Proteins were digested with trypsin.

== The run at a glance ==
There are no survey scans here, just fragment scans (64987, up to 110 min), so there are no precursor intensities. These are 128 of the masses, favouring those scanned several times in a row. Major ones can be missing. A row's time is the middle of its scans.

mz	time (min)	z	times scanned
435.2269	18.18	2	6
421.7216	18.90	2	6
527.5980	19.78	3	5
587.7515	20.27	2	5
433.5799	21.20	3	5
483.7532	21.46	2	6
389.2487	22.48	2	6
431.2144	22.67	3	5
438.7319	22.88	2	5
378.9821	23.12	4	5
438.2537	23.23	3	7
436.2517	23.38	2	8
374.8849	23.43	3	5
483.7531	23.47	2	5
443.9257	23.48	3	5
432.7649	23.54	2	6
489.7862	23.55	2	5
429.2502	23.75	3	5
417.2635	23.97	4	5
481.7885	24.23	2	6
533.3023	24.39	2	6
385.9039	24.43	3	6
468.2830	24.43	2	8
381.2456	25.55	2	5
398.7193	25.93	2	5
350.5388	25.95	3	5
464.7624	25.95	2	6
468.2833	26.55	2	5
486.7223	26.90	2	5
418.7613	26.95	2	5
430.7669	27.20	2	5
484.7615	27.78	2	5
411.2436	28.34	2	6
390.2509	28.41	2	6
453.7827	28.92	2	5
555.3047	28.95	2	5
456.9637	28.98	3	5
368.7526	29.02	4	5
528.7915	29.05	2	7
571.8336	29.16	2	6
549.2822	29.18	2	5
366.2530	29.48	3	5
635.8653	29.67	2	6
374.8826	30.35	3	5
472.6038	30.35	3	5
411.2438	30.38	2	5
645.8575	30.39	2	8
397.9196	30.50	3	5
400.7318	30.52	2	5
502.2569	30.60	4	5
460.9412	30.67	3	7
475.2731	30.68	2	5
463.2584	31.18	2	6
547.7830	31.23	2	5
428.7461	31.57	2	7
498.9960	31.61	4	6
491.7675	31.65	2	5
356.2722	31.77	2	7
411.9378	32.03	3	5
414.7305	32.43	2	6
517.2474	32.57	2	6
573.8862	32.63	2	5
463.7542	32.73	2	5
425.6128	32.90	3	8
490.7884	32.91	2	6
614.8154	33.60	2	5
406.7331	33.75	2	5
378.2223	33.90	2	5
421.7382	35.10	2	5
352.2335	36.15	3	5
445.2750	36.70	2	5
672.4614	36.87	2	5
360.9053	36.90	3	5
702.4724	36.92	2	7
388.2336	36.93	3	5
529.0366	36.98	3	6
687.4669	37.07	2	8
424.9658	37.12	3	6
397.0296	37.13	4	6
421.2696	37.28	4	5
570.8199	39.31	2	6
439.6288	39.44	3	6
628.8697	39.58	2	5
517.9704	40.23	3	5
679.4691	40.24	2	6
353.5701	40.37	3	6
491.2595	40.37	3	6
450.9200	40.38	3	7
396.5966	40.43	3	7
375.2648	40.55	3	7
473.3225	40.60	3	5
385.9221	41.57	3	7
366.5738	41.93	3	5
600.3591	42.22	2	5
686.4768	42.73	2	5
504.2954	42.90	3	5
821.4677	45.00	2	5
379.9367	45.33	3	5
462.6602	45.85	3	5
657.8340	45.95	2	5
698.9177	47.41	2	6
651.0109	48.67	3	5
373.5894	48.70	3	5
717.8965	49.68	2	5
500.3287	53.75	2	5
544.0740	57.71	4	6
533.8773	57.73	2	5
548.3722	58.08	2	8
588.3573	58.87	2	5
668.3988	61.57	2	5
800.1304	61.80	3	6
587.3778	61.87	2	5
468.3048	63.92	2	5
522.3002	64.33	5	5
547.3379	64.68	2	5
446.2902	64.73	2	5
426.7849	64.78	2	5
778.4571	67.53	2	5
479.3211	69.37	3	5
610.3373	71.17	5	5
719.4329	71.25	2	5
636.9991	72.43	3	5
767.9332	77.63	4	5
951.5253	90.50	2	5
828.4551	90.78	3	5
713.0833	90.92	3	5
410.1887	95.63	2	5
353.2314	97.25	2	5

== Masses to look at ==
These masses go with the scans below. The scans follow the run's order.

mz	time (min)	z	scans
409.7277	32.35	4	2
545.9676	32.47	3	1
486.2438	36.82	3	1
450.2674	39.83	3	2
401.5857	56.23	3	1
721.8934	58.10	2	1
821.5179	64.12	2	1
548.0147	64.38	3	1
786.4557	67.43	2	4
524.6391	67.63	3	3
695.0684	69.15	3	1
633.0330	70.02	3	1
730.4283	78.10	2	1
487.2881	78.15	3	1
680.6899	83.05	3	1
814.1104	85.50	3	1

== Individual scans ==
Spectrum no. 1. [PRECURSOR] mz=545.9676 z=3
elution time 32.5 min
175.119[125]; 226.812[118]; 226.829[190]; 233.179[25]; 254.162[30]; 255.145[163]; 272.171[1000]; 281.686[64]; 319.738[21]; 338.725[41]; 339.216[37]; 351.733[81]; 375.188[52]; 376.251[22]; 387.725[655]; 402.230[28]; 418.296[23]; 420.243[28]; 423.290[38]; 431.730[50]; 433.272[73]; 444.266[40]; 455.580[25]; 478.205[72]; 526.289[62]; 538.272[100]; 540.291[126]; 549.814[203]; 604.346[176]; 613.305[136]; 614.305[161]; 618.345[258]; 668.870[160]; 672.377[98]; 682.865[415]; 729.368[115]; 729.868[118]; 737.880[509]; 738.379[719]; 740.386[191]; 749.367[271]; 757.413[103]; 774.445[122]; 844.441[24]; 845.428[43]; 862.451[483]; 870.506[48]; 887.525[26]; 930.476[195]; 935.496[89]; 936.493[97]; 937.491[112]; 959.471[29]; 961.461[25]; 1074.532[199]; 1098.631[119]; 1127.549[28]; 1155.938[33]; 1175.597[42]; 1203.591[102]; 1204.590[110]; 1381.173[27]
Candidate: [TMTpro]-TRPDLPNHEPR
Match probability: 99%
Peak annotations:
y1: 175.119
y2-H2O: 254.162
y2-NH3: 255.145
y2: 272.171
b2++: 281.686
y6++: 375.188
b4++: 387.725
y7++: 431.730
b5++: 444.266
int PNHE: 478.205
y4: 538.272
p-NH3+++: 540.291
b7++: 549.814
b8++: 618.345
b9++: 682.865
y6: 749.367
b4-NH3: 757.413
b4: 774.445
y7-H2O: 844.441
y7-NH3: 845.428
y7: 862.451
b5-NH3: 870.506
b5: 887.525
y8-H2O: 959.471
y9: 1074.532
b7: 1098.631

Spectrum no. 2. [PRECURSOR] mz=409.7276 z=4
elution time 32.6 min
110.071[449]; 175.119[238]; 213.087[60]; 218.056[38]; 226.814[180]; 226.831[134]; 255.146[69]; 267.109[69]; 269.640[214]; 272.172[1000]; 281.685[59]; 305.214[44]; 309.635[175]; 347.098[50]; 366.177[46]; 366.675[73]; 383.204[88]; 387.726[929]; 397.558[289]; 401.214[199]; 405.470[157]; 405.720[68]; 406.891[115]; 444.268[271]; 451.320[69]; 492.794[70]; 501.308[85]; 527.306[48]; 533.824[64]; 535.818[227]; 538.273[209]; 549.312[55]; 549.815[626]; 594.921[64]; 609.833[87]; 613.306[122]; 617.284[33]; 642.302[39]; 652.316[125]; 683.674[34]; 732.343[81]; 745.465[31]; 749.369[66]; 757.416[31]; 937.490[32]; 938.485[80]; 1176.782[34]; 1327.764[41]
The same neutral mass as scan 1, in a different charge state and at about the same time. Shared peaks include scan 1's b2++, b4++, b5++, b7++, y1, y2, y4 and y6.
Candidate: [TMTpro]-TRPDLPNHEPR
Match probability: 99%
Peak annotations:
immonium H: 110.071
y1: 175.119
int PD: 213.087
y2-NH3: 255.146
int HE: 267.109
y4++: 269.640
y2: 272.172
b2++: 281.685
whole tag: 305.214
y6-NH3++: 366.675
y3-H2O: 383.204
b4++: 387.726
y3: 401.214
p-NH3++++: 405.470
p-NH3++++ 13C: 405.720
b5++: 444.268
b6++: 492.794
y4: 538.273
b7++: 549.815
b8-NH3++: 609.833
y5: 652.316
y6-NH3: 732.343
y6: 749.369
b4-NH3: 757.416

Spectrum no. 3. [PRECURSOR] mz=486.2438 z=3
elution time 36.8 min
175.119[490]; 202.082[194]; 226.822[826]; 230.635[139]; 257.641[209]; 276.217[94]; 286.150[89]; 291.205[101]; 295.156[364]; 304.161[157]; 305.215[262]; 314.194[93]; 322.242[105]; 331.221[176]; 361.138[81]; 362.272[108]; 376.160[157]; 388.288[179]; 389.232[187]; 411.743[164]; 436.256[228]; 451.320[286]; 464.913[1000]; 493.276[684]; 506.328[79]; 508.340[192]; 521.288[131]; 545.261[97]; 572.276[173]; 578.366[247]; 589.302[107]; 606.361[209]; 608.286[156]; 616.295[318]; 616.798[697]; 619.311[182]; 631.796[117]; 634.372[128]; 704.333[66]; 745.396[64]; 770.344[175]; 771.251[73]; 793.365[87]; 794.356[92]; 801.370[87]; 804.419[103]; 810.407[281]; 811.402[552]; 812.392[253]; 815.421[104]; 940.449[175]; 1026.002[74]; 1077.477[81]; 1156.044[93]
Candidate: [TMTpro]-MGIM[Oxidation]DEERR
Match probability: 99%
Peak annotations:
y1: 175.119
y3++: 230.635
y4-H2O++: 286.150
y4++: 295.156
whole tag: 305.215
y2-NH3: 314.194
y2: 331.221
b1: 436.256
p-CH4SO+++: 464.913
b2: 493.276
y4-NH3: 572.276
a3: 578.366
y4: 589.302
b3: 606.361
y5: 704.333
b5-CH4SO: 804.419

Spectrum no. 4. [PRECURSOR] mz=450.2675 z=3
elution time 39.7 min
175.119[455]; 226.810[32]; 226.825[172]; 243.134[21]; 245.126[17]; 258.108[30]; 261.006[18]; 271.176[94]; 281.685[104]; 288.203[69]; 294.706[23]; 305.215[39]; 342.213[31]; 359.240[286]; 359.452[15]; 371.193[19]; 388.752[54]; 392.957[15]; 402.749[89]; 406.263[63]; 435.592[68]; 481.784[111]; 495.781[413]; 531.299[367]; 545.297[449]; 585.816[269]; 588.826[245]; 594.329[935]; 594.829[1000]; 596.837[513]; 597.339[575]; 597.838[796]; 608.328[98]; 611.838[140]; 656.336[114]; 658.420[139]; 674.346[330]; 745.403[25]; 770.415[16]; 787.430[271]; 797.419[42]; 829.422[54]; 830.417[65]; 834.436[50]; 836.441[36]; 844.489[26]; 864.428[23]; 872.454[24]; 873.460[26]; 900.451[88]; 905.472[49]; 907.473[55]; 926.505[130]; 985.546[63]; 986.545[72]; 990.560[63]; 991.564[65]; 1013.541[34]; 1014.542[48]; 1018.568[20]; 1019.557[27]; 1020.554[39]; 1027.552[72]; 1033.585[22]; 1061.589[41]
Candidate: [TMTpro]-TRLEGEALR
Match probability: 99%
Peak annotations:
y1: 175.119
int GEA: 258.108
y2-NH3: 271.176
b2++: 281.685
y2: 288.203
whole tag: 305.215
y3-NH3: 342.213
y3: 359.240
int GEAL: 371.193
b4++: 402.749
b1: 406.263
b6++: 495.781
b7++: 531.299
y6-H2O: 656.336
b3-NH3: 658.420
y6: 674.346
y7: 787.430
b5-NH3: 844.489
y8-NH3: 926.505
b6: 990.560
b6 13C: 991.564
b7: 1061.589

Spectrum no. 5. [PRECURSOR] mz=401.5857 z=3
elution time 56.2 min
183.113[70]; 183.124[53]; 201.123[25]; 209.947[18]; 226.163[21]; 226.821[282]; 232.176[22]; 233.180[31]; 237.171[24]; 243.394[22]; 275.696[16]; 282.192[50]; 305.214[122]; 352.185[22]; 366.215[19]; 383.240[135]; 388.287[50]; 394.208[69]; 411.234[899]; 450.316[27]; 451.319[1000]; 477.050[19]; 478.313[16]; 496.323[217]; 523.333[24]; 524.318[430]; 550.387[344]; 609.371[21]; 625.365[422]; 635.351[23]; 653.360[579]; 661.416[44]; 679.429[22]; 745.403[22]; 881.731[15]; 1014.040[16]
Candidate: no confident match

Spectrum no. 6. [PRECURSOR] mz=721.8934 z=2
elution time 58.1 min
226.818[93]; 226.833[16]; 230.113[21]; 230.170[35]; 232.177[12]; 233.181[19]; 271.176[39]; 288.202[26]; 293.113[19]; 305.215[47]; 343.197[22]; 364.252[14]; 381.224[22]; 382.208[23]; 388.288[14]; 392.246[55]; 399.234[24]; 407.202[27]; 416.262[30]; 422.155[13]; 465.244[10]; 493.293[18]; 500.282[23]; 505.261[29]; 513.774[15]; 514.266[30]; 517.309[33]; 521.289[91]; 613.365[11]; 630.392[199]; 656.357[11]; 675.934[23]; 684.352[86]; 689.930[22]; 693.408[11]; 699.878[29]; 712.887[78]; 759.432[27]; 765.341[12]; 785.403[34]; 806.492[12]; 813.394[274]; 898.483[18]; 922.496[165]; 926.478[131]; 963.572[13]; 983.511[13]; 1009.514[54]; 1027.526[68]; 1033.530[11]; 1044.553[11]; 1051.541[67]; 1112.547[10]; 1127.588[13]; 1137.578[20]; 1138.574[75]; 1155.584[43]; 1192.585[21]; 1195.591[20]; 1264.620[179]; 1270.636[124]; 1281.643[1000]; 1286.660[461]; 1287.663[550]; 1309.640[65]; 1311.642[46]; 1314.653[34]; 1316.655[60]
Candidate: [TMTpro]-SEYELTQLR
Match probability: 99%
Peak annotations:
y2-NH3: 271.176
y2: 288.202
whole tag: 305.215
int LTQ: 343.197
a1: 364.252
b1: 392.246
y3-NH3: 399.234
y3: 416.262
int EYE: 422.155
a2: 493.293
y4-NH3: 500.282
y4: 517.309
b2: 521.289
y5-NH3: 613.365
y5: 630.392
a3: 656.357
b3: 684.352
p-H2O++: 712.887
y6: 759.432
a4: 785.403
b4: 813.394
a5: 898.483
y7: 922.496
b5: 926.478
b6-H2O: 1009.514
b6: 1027.526
y8-H2O: 1033.530
y8: 1051.541
a7: 1127.588
b7-H2O: 1137.578
b7: 1155.584

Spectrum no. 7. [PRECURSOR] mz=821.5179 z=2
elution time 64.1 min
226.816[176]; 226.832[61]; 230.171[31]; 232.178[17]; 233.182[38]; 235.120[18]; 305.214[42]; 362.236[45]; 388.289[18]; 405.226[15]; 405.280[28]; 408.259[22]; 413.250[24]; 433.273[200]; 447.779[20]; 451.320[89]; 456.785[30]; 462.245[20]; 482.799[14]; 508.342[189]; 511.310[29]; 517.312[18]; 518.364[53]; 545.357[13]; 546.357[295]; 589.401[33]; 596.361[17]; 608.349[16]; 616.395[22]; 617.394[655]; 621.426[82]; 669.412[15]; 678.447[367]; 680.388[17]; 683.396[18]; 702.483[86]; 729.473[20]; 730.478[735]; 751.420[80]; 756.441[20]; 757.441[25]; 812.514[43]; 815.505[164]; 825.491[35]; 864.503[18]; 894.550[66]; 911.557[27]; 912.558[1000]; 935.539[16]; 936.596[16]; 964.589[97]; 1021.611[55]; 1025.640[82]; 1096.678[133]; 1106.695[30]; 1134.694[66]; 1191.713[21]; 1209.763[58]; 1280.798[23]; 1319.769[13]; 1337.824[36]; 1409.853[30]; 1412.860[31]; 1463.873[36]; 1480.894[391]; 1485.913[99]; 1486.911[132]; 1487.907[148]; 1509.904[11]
Candidate: [TMTpro]-GAIALPHGLGK[TMTpro]
Match probability: 99%
Peak annotations:
int PH: 235.120
whole tag: 305.214
b1: 362.236
int LPHG: 405.226
a2: 405.280
y5++: 408.259
b2: 433.273
y1: 451.320
y6++: 456.785
int PHGLG: 462.245
b7++: 482.799
y2: 508.342
b8++: 511.310
a3: 518.364
b3: 546.357
a4: 589.401
b10++: 596.361
b4: 617.394
y3: 621.426
y4: 678.447
a5: 702.483
b5: 730.478
p-H2O++: 812.514
y5: 815.505
y6: 912.558
a7: 936.596
b7: 964.589
b8: 1021.611
y7: 1025.640
y8: 1096.678
a9: 1106.695
b9: 1134.694
b10: 1191.713
y9: 1209.763
y10: 1280.798

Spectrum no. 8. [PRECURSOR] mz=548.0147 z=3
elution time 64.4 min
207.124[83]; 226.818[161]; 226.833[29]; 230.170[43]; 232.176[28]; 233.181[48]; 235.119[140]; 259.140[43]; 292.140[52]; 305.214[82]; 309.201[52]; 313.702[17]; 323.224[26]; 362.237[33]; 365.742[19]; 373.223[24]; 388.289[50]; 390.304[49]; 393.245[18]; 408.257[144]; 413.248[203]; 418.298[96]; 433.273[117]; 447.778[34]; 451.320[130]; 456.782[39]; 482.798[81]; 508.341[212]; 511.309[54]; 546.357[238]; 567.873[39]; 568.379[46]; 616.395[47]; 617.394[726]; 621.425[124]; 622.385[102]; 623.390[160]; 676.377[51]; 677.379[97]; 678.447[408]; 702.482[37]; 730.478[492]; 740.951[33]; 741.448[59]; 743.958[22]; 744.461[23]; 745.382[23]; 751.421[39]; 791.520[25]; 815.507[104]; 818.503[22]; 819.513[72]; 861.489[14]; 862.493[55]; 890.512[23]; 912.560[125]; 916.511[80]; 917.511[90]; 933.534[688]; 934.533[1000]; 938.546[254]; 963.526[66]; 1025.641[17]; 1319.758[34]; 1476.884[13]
The same neutral mass as scan 7, at another charge and at about the same time. The peaks in common include scan 7's y2, y3, y4, y5, y5++, y6, y6++ and y7.
Candidate: [TMTpro]-GAIALPHGLGK[TMTpro]
Match probability: 99%
Peak annotations:
int PH-CO: 207.124
int PH: 235.119
int PHG: 292.140
whole tag: 305.214
b1: 362.237
y5++: 408.257
b2: 433.273
y1: 451.320
y6++: 456.782
b7++: 482.798
y2: 508.341
b8++: 511.309
b3: 546.357
b4: 617.394
y3: 621.425
y4: 678.447
a5: 702.482
b5: 730.478
y5: 815.507
y6: 912.560
y7: 1025.641

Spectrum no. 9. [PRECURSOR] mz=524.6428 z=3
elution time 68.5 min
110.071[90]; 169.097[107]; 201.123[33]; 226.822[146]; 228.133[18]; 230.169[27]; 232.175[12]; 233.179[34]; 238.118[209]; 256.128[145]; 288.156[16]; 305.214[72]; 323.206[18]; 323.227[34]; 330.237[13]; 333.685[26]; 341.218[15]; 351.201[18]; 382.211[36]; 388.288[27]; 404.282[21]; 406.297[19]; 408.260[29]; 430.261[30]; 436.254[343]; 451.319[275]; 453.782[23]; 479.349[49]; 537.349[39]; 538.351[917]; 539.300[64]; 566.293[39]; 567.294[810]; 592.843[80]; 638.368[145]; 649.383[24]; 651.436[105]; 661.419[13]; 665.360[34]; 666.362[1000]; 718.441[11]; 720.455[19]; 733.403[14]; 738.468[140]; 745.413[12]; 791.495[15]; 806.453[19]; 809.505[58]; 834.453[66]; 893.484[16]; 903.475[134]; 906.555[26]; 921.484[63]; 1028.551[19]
Candidate: [TMTpro]-MMVPASISK[TMTpro]
Match probability: 99%
Peak annotations:
int PA: 169.097
int SI: 201.123
int PAS-H2O: 238.118
int PAS: 256.128
int SIS: 288.156
whole tag: 305.214
a1: 408.260
b1: 436.254
y1: 451.319
y6++: 453.782
y2: 538.351
a2: 539.300
b2: 567.294
a3: 638.368
y3: 651.436
b3: 666.362
y4-H2O: 720.455
y4: 738.468
y5-H2O: 791.495
a5: 806.453
y5: 809.505
b5: 834.453
a6: 893.484
b6-H2O: 903.475
y6: 906.555
b6: 921.484

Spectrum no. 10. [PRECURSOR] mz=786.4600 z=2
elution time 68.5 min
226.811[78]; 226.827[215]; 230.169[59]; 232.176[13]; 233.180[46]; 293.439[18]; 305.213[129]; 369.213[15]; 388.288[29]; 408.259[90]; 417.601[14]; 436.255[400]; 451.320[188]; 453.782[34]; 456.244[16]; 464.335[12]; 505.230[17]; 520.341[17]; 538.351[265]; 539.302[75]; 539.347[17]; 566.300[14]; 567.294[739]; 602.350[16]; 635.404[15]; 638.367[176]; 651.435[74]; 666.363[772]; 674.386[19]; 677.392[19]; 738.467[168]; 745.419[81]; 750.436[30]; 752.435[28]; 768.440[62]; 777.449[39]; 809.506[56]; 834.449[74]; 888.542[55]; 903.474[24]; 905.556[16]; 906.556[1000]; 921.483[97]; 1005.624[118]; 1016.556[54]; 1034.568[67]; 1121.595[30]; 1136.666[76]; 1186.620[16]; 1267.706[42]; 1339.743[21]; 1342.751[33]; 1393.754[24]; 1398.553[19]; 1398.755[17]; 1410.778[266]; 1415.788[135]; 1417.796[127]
Same neutral mass as scan 9, at another charge and at about the same time. Recurring here: scan 9's b6, y1, y2, y3, y4, y5, y6 and y6++.
Candidate: [TMTpro]-MMVPASISK[TMTpro]
Match probability: 99%
Peak annotations:
whole tag: 305.213
int PASI: 369.213
a1: 408.259
b1: 436.255
y1: 451.320
y6++: 453.782
int PASIS: 456.244
y2-H2O: 520.341
y2: 538.351
a2: 539.302
b2: 567.294
a3: 638.367
y3: 651.435
b3: 666.363
y4: 738.467
p-H2O++: 777.449
y5: 809.506
b5: 834.449
y6-H2O: 888.542
b6-H2O: 903.474
y6: 906.556
b6: 921.483
y7: 1005.624
b7-H2O: 1016.556
b7: 1034.568
b8: 1121.595
y8: 1136.666

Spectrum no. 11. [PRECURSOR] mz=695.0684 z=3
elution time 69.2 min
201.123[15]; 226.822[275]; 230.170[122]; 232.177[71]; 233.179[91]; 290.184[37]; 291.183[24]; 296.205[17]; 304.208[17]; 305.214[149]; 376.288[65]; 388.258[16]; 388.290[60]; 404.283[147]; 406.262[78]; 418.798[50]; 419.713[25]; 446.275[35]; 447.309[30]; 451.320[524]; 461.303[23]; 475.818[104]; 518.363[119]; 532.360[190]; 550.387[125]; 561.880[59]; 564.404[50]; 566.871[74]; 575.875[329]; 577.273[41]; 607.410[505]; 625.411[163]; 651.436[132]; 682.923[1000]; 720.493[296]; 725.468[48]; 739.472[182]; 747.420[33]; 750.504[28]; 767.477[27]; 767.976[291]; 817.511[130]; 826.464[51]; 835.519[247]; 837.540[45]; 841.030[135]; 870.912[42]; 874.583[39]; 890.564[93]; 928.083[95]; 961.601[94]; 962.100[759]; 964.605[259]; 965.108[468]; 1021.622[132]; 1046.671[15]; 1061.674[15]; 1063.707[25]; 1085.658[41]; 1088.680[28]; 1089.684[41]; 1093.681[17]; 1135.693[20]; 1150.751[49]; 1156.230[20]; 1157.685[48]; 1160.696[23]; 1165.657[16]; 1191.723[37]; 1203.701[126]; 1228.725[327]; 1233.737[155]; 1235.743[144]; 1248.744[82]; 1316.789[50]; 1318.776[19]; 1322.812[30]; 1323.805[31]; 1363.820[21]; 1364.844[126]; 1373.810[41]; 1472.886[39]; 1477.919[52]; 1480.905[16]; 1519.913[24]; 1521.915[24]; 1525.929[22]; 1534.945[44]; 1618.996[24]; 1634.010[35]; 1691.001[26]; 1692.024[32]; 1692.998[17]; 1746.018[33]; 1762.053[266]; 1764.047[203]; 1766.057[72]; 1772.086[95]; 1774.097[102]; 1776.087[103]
Candidate: none found
Some peaks fit a peptide that may have been co-isolated: [TMTpro]-VK[TMTpro]GGLSVDIGVK[TMTpro] (3+, m/z 695.44): y1 451.320, y2 550.387, y3 607.410, y4 720.493, y5 835.519, y7 1021.622, b5 1063.707, b6 1150.751, y9 1191.723, y10 1248.744, b8 1364.844, b9 1477.919, b10 1534.945, b11 1634.010

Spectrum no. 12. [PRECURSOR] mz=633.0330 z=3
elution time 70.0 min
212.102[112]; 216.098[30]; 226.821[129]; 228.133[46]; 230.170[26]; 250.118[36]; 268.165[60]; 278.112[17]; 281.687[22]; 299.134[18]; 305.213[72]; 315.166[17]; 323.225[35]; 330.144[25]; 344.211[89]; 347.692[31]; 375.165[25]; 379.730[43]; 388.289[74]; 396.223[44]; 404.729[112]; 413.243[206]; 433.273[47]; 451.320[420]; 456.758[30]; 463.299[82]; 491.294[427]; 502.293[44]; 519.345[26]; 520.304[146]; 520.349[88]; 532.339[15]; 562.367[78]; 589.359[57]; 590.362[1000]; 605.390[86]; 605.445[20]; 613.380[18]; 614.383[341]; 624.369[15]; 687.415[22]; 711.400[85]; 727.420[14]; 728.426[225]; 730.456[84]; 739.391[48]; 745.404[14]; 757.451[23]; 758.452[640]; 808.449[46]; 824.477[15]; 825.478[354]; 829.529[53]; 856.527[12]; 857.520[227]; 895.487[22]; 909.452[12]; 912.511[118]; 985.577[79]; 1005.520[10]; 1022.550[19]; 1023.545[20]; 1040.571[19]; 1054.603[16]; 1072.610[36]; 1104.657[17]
Candidate: [TMTpro]-WVPAVQSPNYK[TMTpro]
Match probability: 99%
Peak annotations:
int PN: 212.102
int QS: 216.098
int VQ: 228.133
int NY-CO: 250.118
int VPA: 268.165
int NY: 278.112
int SPN: 299.134
whole tag: 305.213
int VQS: 315.166
int PNY: 375.165
int PAVQ: 396.223
y4-NH3++: 404.729
y4++: 413.243
y1: 451.320
y5++: 456.758
a1: 463.299
b1: 491.294
a2: 562.367
b2: 590.362
y2: 614.383
b3: 687.415
y3-NH3: 711.400
y3: 728.426
a4: 730.456
b4: 758.452
y4-NH3: 808.449
y4: 825.478
a5: 829.529
b5: 857.520
y5-NH3: 895.487
y5: 912.511
b6: 985.577
y6-H2O: 1022.550
y6-NH3: 1023.545
y6: 1040.571
b7-H2O: 1054.603
b7: 1072.610

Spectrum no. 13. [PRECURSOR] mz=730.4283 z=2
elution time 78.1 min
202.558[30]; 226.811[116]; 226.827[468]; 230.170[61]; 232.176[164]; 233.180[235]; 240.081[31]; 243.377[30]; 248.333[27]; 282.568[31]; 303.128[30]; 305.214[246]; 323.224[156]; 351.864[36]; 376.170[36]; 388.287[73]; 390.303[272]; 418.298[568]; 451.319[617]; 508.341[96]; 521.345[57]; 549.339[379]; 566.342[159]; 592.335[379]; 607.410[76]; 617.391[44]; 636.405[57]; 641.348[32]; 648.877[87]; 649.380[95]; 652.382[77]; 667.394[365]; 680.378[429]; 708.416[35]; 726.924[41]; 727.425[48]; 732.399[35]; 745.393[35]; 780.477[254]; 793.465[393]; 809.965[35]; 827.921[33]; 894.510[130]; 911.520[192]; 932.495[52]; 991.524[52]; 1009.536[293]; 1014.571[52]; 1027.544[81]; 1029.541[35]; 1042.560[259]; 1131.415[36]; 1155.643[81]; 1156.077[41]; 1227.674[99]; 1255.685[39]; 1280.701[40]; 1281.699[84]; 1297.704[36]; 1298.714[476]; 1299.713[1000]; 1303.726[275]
Candidate: [TMTpro]-LMMLTDK[TMTpro]
Match probability: 99%
Peak annotations:
whole tag: 305.214
int MML: 376.170
a1: 390.303
b1: 418.298
y1: 451.319
a2: 521.345
b2: 549.339
y2: 566.342
y3-H2O: 649.380
a3: 652.382
y3: 667.394
b3: 680.378
y4: 780.477
b4: 793.465
b5: 894.510
y5: 911.520
b6-H2O: 991.524
b6: 1009.536
y6: 1042.560

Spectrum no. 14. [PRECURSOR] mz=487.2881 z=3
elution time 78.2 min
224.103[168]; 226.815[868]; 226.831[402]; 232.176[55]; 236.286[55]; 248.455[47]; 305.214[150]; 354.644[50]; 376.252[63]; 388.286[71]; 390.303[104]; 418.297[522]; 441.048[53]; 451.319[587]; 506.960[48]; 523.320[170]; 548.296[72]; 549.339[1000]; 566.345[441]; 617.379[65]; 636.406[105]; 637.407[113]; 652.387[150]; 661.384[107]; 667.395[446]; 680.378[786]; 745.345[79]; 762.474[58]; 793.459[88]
Same neutral mass as scan 13, at another charge and at about the same time. Shared peaks include scan 13's b1, b2, b3, b4, y1, y2 and y3.
Candidate: [TMTpro]-LMMLTDK[TMTpro]
Match probability: 99%
Peak annotations:
whole tag: 305.214
a1: 390.303
b1: 418.297
y1: 451.319
b2: 549.339
y2: 566.345
a3: 652.387
y3: 667.395
b3: 680.378
y4-H2O: 762.474
b4: 793.459

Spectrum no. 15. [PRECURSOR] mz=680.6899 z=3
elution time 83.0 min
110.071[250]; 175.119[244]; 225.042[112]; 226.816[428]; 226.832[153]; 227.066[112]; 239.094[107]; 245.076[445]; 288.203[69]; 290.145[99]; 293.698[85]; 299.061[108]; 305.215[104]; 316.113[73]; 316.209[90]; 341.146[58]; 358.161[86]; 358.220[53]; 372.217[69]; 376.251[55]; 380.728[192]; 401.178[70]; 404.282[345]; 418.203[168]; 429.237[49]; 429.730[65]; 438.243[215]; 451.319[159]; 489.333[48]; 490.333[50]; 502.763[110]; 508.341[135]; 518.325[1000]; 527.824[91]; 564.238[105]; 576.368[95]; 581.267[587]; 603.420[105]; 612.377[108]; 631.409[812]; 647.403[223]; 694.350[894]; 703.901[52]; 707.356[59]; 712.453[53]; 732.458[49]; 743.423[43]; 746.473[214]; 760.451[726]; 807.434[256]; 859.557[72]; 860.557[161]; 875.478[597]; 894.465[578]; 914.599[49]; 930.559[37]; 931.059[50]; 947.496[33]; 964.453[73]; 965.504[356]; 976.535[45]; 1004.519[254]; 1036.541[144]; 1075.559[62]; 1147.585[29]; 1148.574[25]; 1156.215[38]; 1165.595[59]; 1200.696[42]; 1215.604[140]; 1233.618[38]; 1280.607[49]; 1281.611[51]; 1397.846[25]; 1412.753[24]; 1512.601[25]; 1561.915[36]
Candidate: [TMTpro]-VNLEDEAASIIYQDR
Match probability: 99%
Peak annotations:
y1: 175.119
int ED-H2O: 227.066
int ED: 245.076
y2: 290.145
whole tag: 305.215
int DEA: 316.113
int LED: 358.161
y3-NH3: 401.178
b1: 404.282
y3: 418.203
a2: 490.333
b2: 518.325
y4-NH3: 564.238
y4: 581.267
b3: 631.409
y5: 694.350
a4: 732.458
b4-NH3: 743.423
b4: 760.451
y6: 807.434
b5: 875.478
y7: 894.465
y8-H2O: 947.496
y8: 965.504
b6: 1004.519
y9: 1036.541
b7: 1075.559
b9-H2O: 1215.604
b9: 1233.618
y11: 1280.607
y11 13C: 1281.611

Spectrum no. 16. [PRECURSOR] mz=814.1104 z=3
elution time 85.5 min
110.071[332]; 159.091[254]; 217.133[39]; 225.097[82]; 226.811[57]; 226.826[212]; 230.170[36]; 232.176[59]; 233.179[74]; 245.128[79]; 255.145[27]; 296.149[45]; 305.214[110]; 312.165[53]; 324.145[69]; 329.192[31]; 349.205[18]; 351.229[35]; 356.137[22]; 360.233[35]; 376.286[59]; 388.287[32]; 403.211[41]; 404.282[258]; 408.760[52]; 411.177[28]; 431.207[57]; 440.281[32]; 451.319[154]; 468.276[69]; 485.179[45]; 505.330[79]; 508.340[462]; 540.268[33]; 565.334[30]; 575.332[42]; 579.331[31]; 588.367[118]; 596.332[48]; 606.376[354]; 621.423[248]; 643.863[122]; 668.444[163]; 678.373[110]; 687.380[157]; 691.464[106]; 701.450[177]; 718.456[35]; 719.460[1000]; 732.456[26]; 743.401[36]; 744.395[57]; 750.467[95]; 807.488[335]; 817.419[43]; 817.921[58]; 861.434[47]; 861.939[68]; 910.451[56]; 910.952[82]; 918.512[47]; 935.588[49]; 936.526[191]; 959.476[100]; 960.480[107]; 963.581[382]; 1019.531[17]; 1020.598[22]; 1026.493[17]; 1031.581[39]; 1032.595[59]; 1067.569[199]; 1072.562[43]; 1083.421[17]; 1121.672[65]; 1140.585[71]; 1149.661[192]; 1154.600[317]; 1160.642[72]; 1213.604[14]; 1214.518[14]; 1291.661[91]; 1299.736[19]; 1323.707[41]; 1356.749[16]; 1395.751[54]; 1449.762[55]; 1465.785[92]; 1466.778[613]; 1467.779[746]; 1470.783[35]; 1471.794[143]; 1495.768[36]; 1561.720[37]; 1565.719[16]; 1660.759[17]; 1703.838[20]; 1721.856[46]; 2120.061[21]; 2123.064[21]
Candidate: [TMTpro]-VTTIPFWHSMEGELGK[TMTpro]
Match probability: 99%
Peak annotations:
immonium H: 110.071
immonium W: 159.091
int PF-CO: 217.133
int HS: 225.097
int PF: 245.128
int WH-CO: 296.149
whole tag: 305.214
int WH: 324.145
int HSM: 356.137
a1: 376.286
b1: 404.282
int WHS: 411.177
int PFW: 431.207
y1: 451.319
int HSME: 485.179
b2: 505.330
y2: 508.340
b3-H2O: 588.367
b3: 606.376
y3: 621.423
b8++: 643.863
b9-H2O++: 678.373
b9++: 687.380
a4: 691.464
b4-H2O: 701.450
b4: 719.460
y4-H2O: 732.456
y4: 750.467
y5: 807.488
b11++: 817.419
b11++ 13C: 817.921
y12++: 861.434
y12++ 13C: 861.939
b13++: 910.451
b13++ 13C: 910.952
y6-H2O: 918.512
a6: 935.588
y6: 936.526
b6: 963.581
y7: 1067.569
a7: 1121.672
b7: 1149.661
y8: 1154.600
y9: 1291.661
y12-H2O: 1703.838
y12: 1721.856

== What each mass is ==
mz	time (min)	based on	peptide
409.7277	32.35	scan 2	[TMTpro]-TRPDLPNHEPR
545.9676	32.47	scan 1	[TMTpro]-TRPDLPNHEPR
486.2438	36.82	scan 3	[TMTpro]-MGIM[Oxidation]DEERR
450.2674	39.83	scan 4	[TMTpro]-TRLEGEALR
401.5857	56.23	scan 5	unlabelled
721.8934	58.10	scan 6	[TMTpro]-SEYELTQLR
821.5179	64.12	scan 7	[TMTpro]-GAIALPHGLGK[TMTpro]
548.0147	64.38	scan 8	[TMTpro]-GAIALPHGLGK[TMTpro]
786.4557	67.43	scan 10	[TMTpro]-MMVPASISK[TMTpro]
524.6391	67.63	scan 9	[TMTpro]-MMVPASISK[TMTpro]
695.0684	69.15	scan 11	unlabelled
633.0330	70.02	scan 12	[TMTpro]-WVPAVQSPNYK[TMTpro]
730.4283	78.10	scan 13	[TMTpro]-LMMLTDK[TMTpro]
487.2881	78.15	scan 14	[TMTpro]-LMMLTDK[TMTpro]
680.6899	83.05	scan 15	[TMTpro]-VNLEDEAASIIYQDR
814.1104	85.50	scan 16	[TMTpro]-VTTIPFWHSMEGELGK[TMTpro]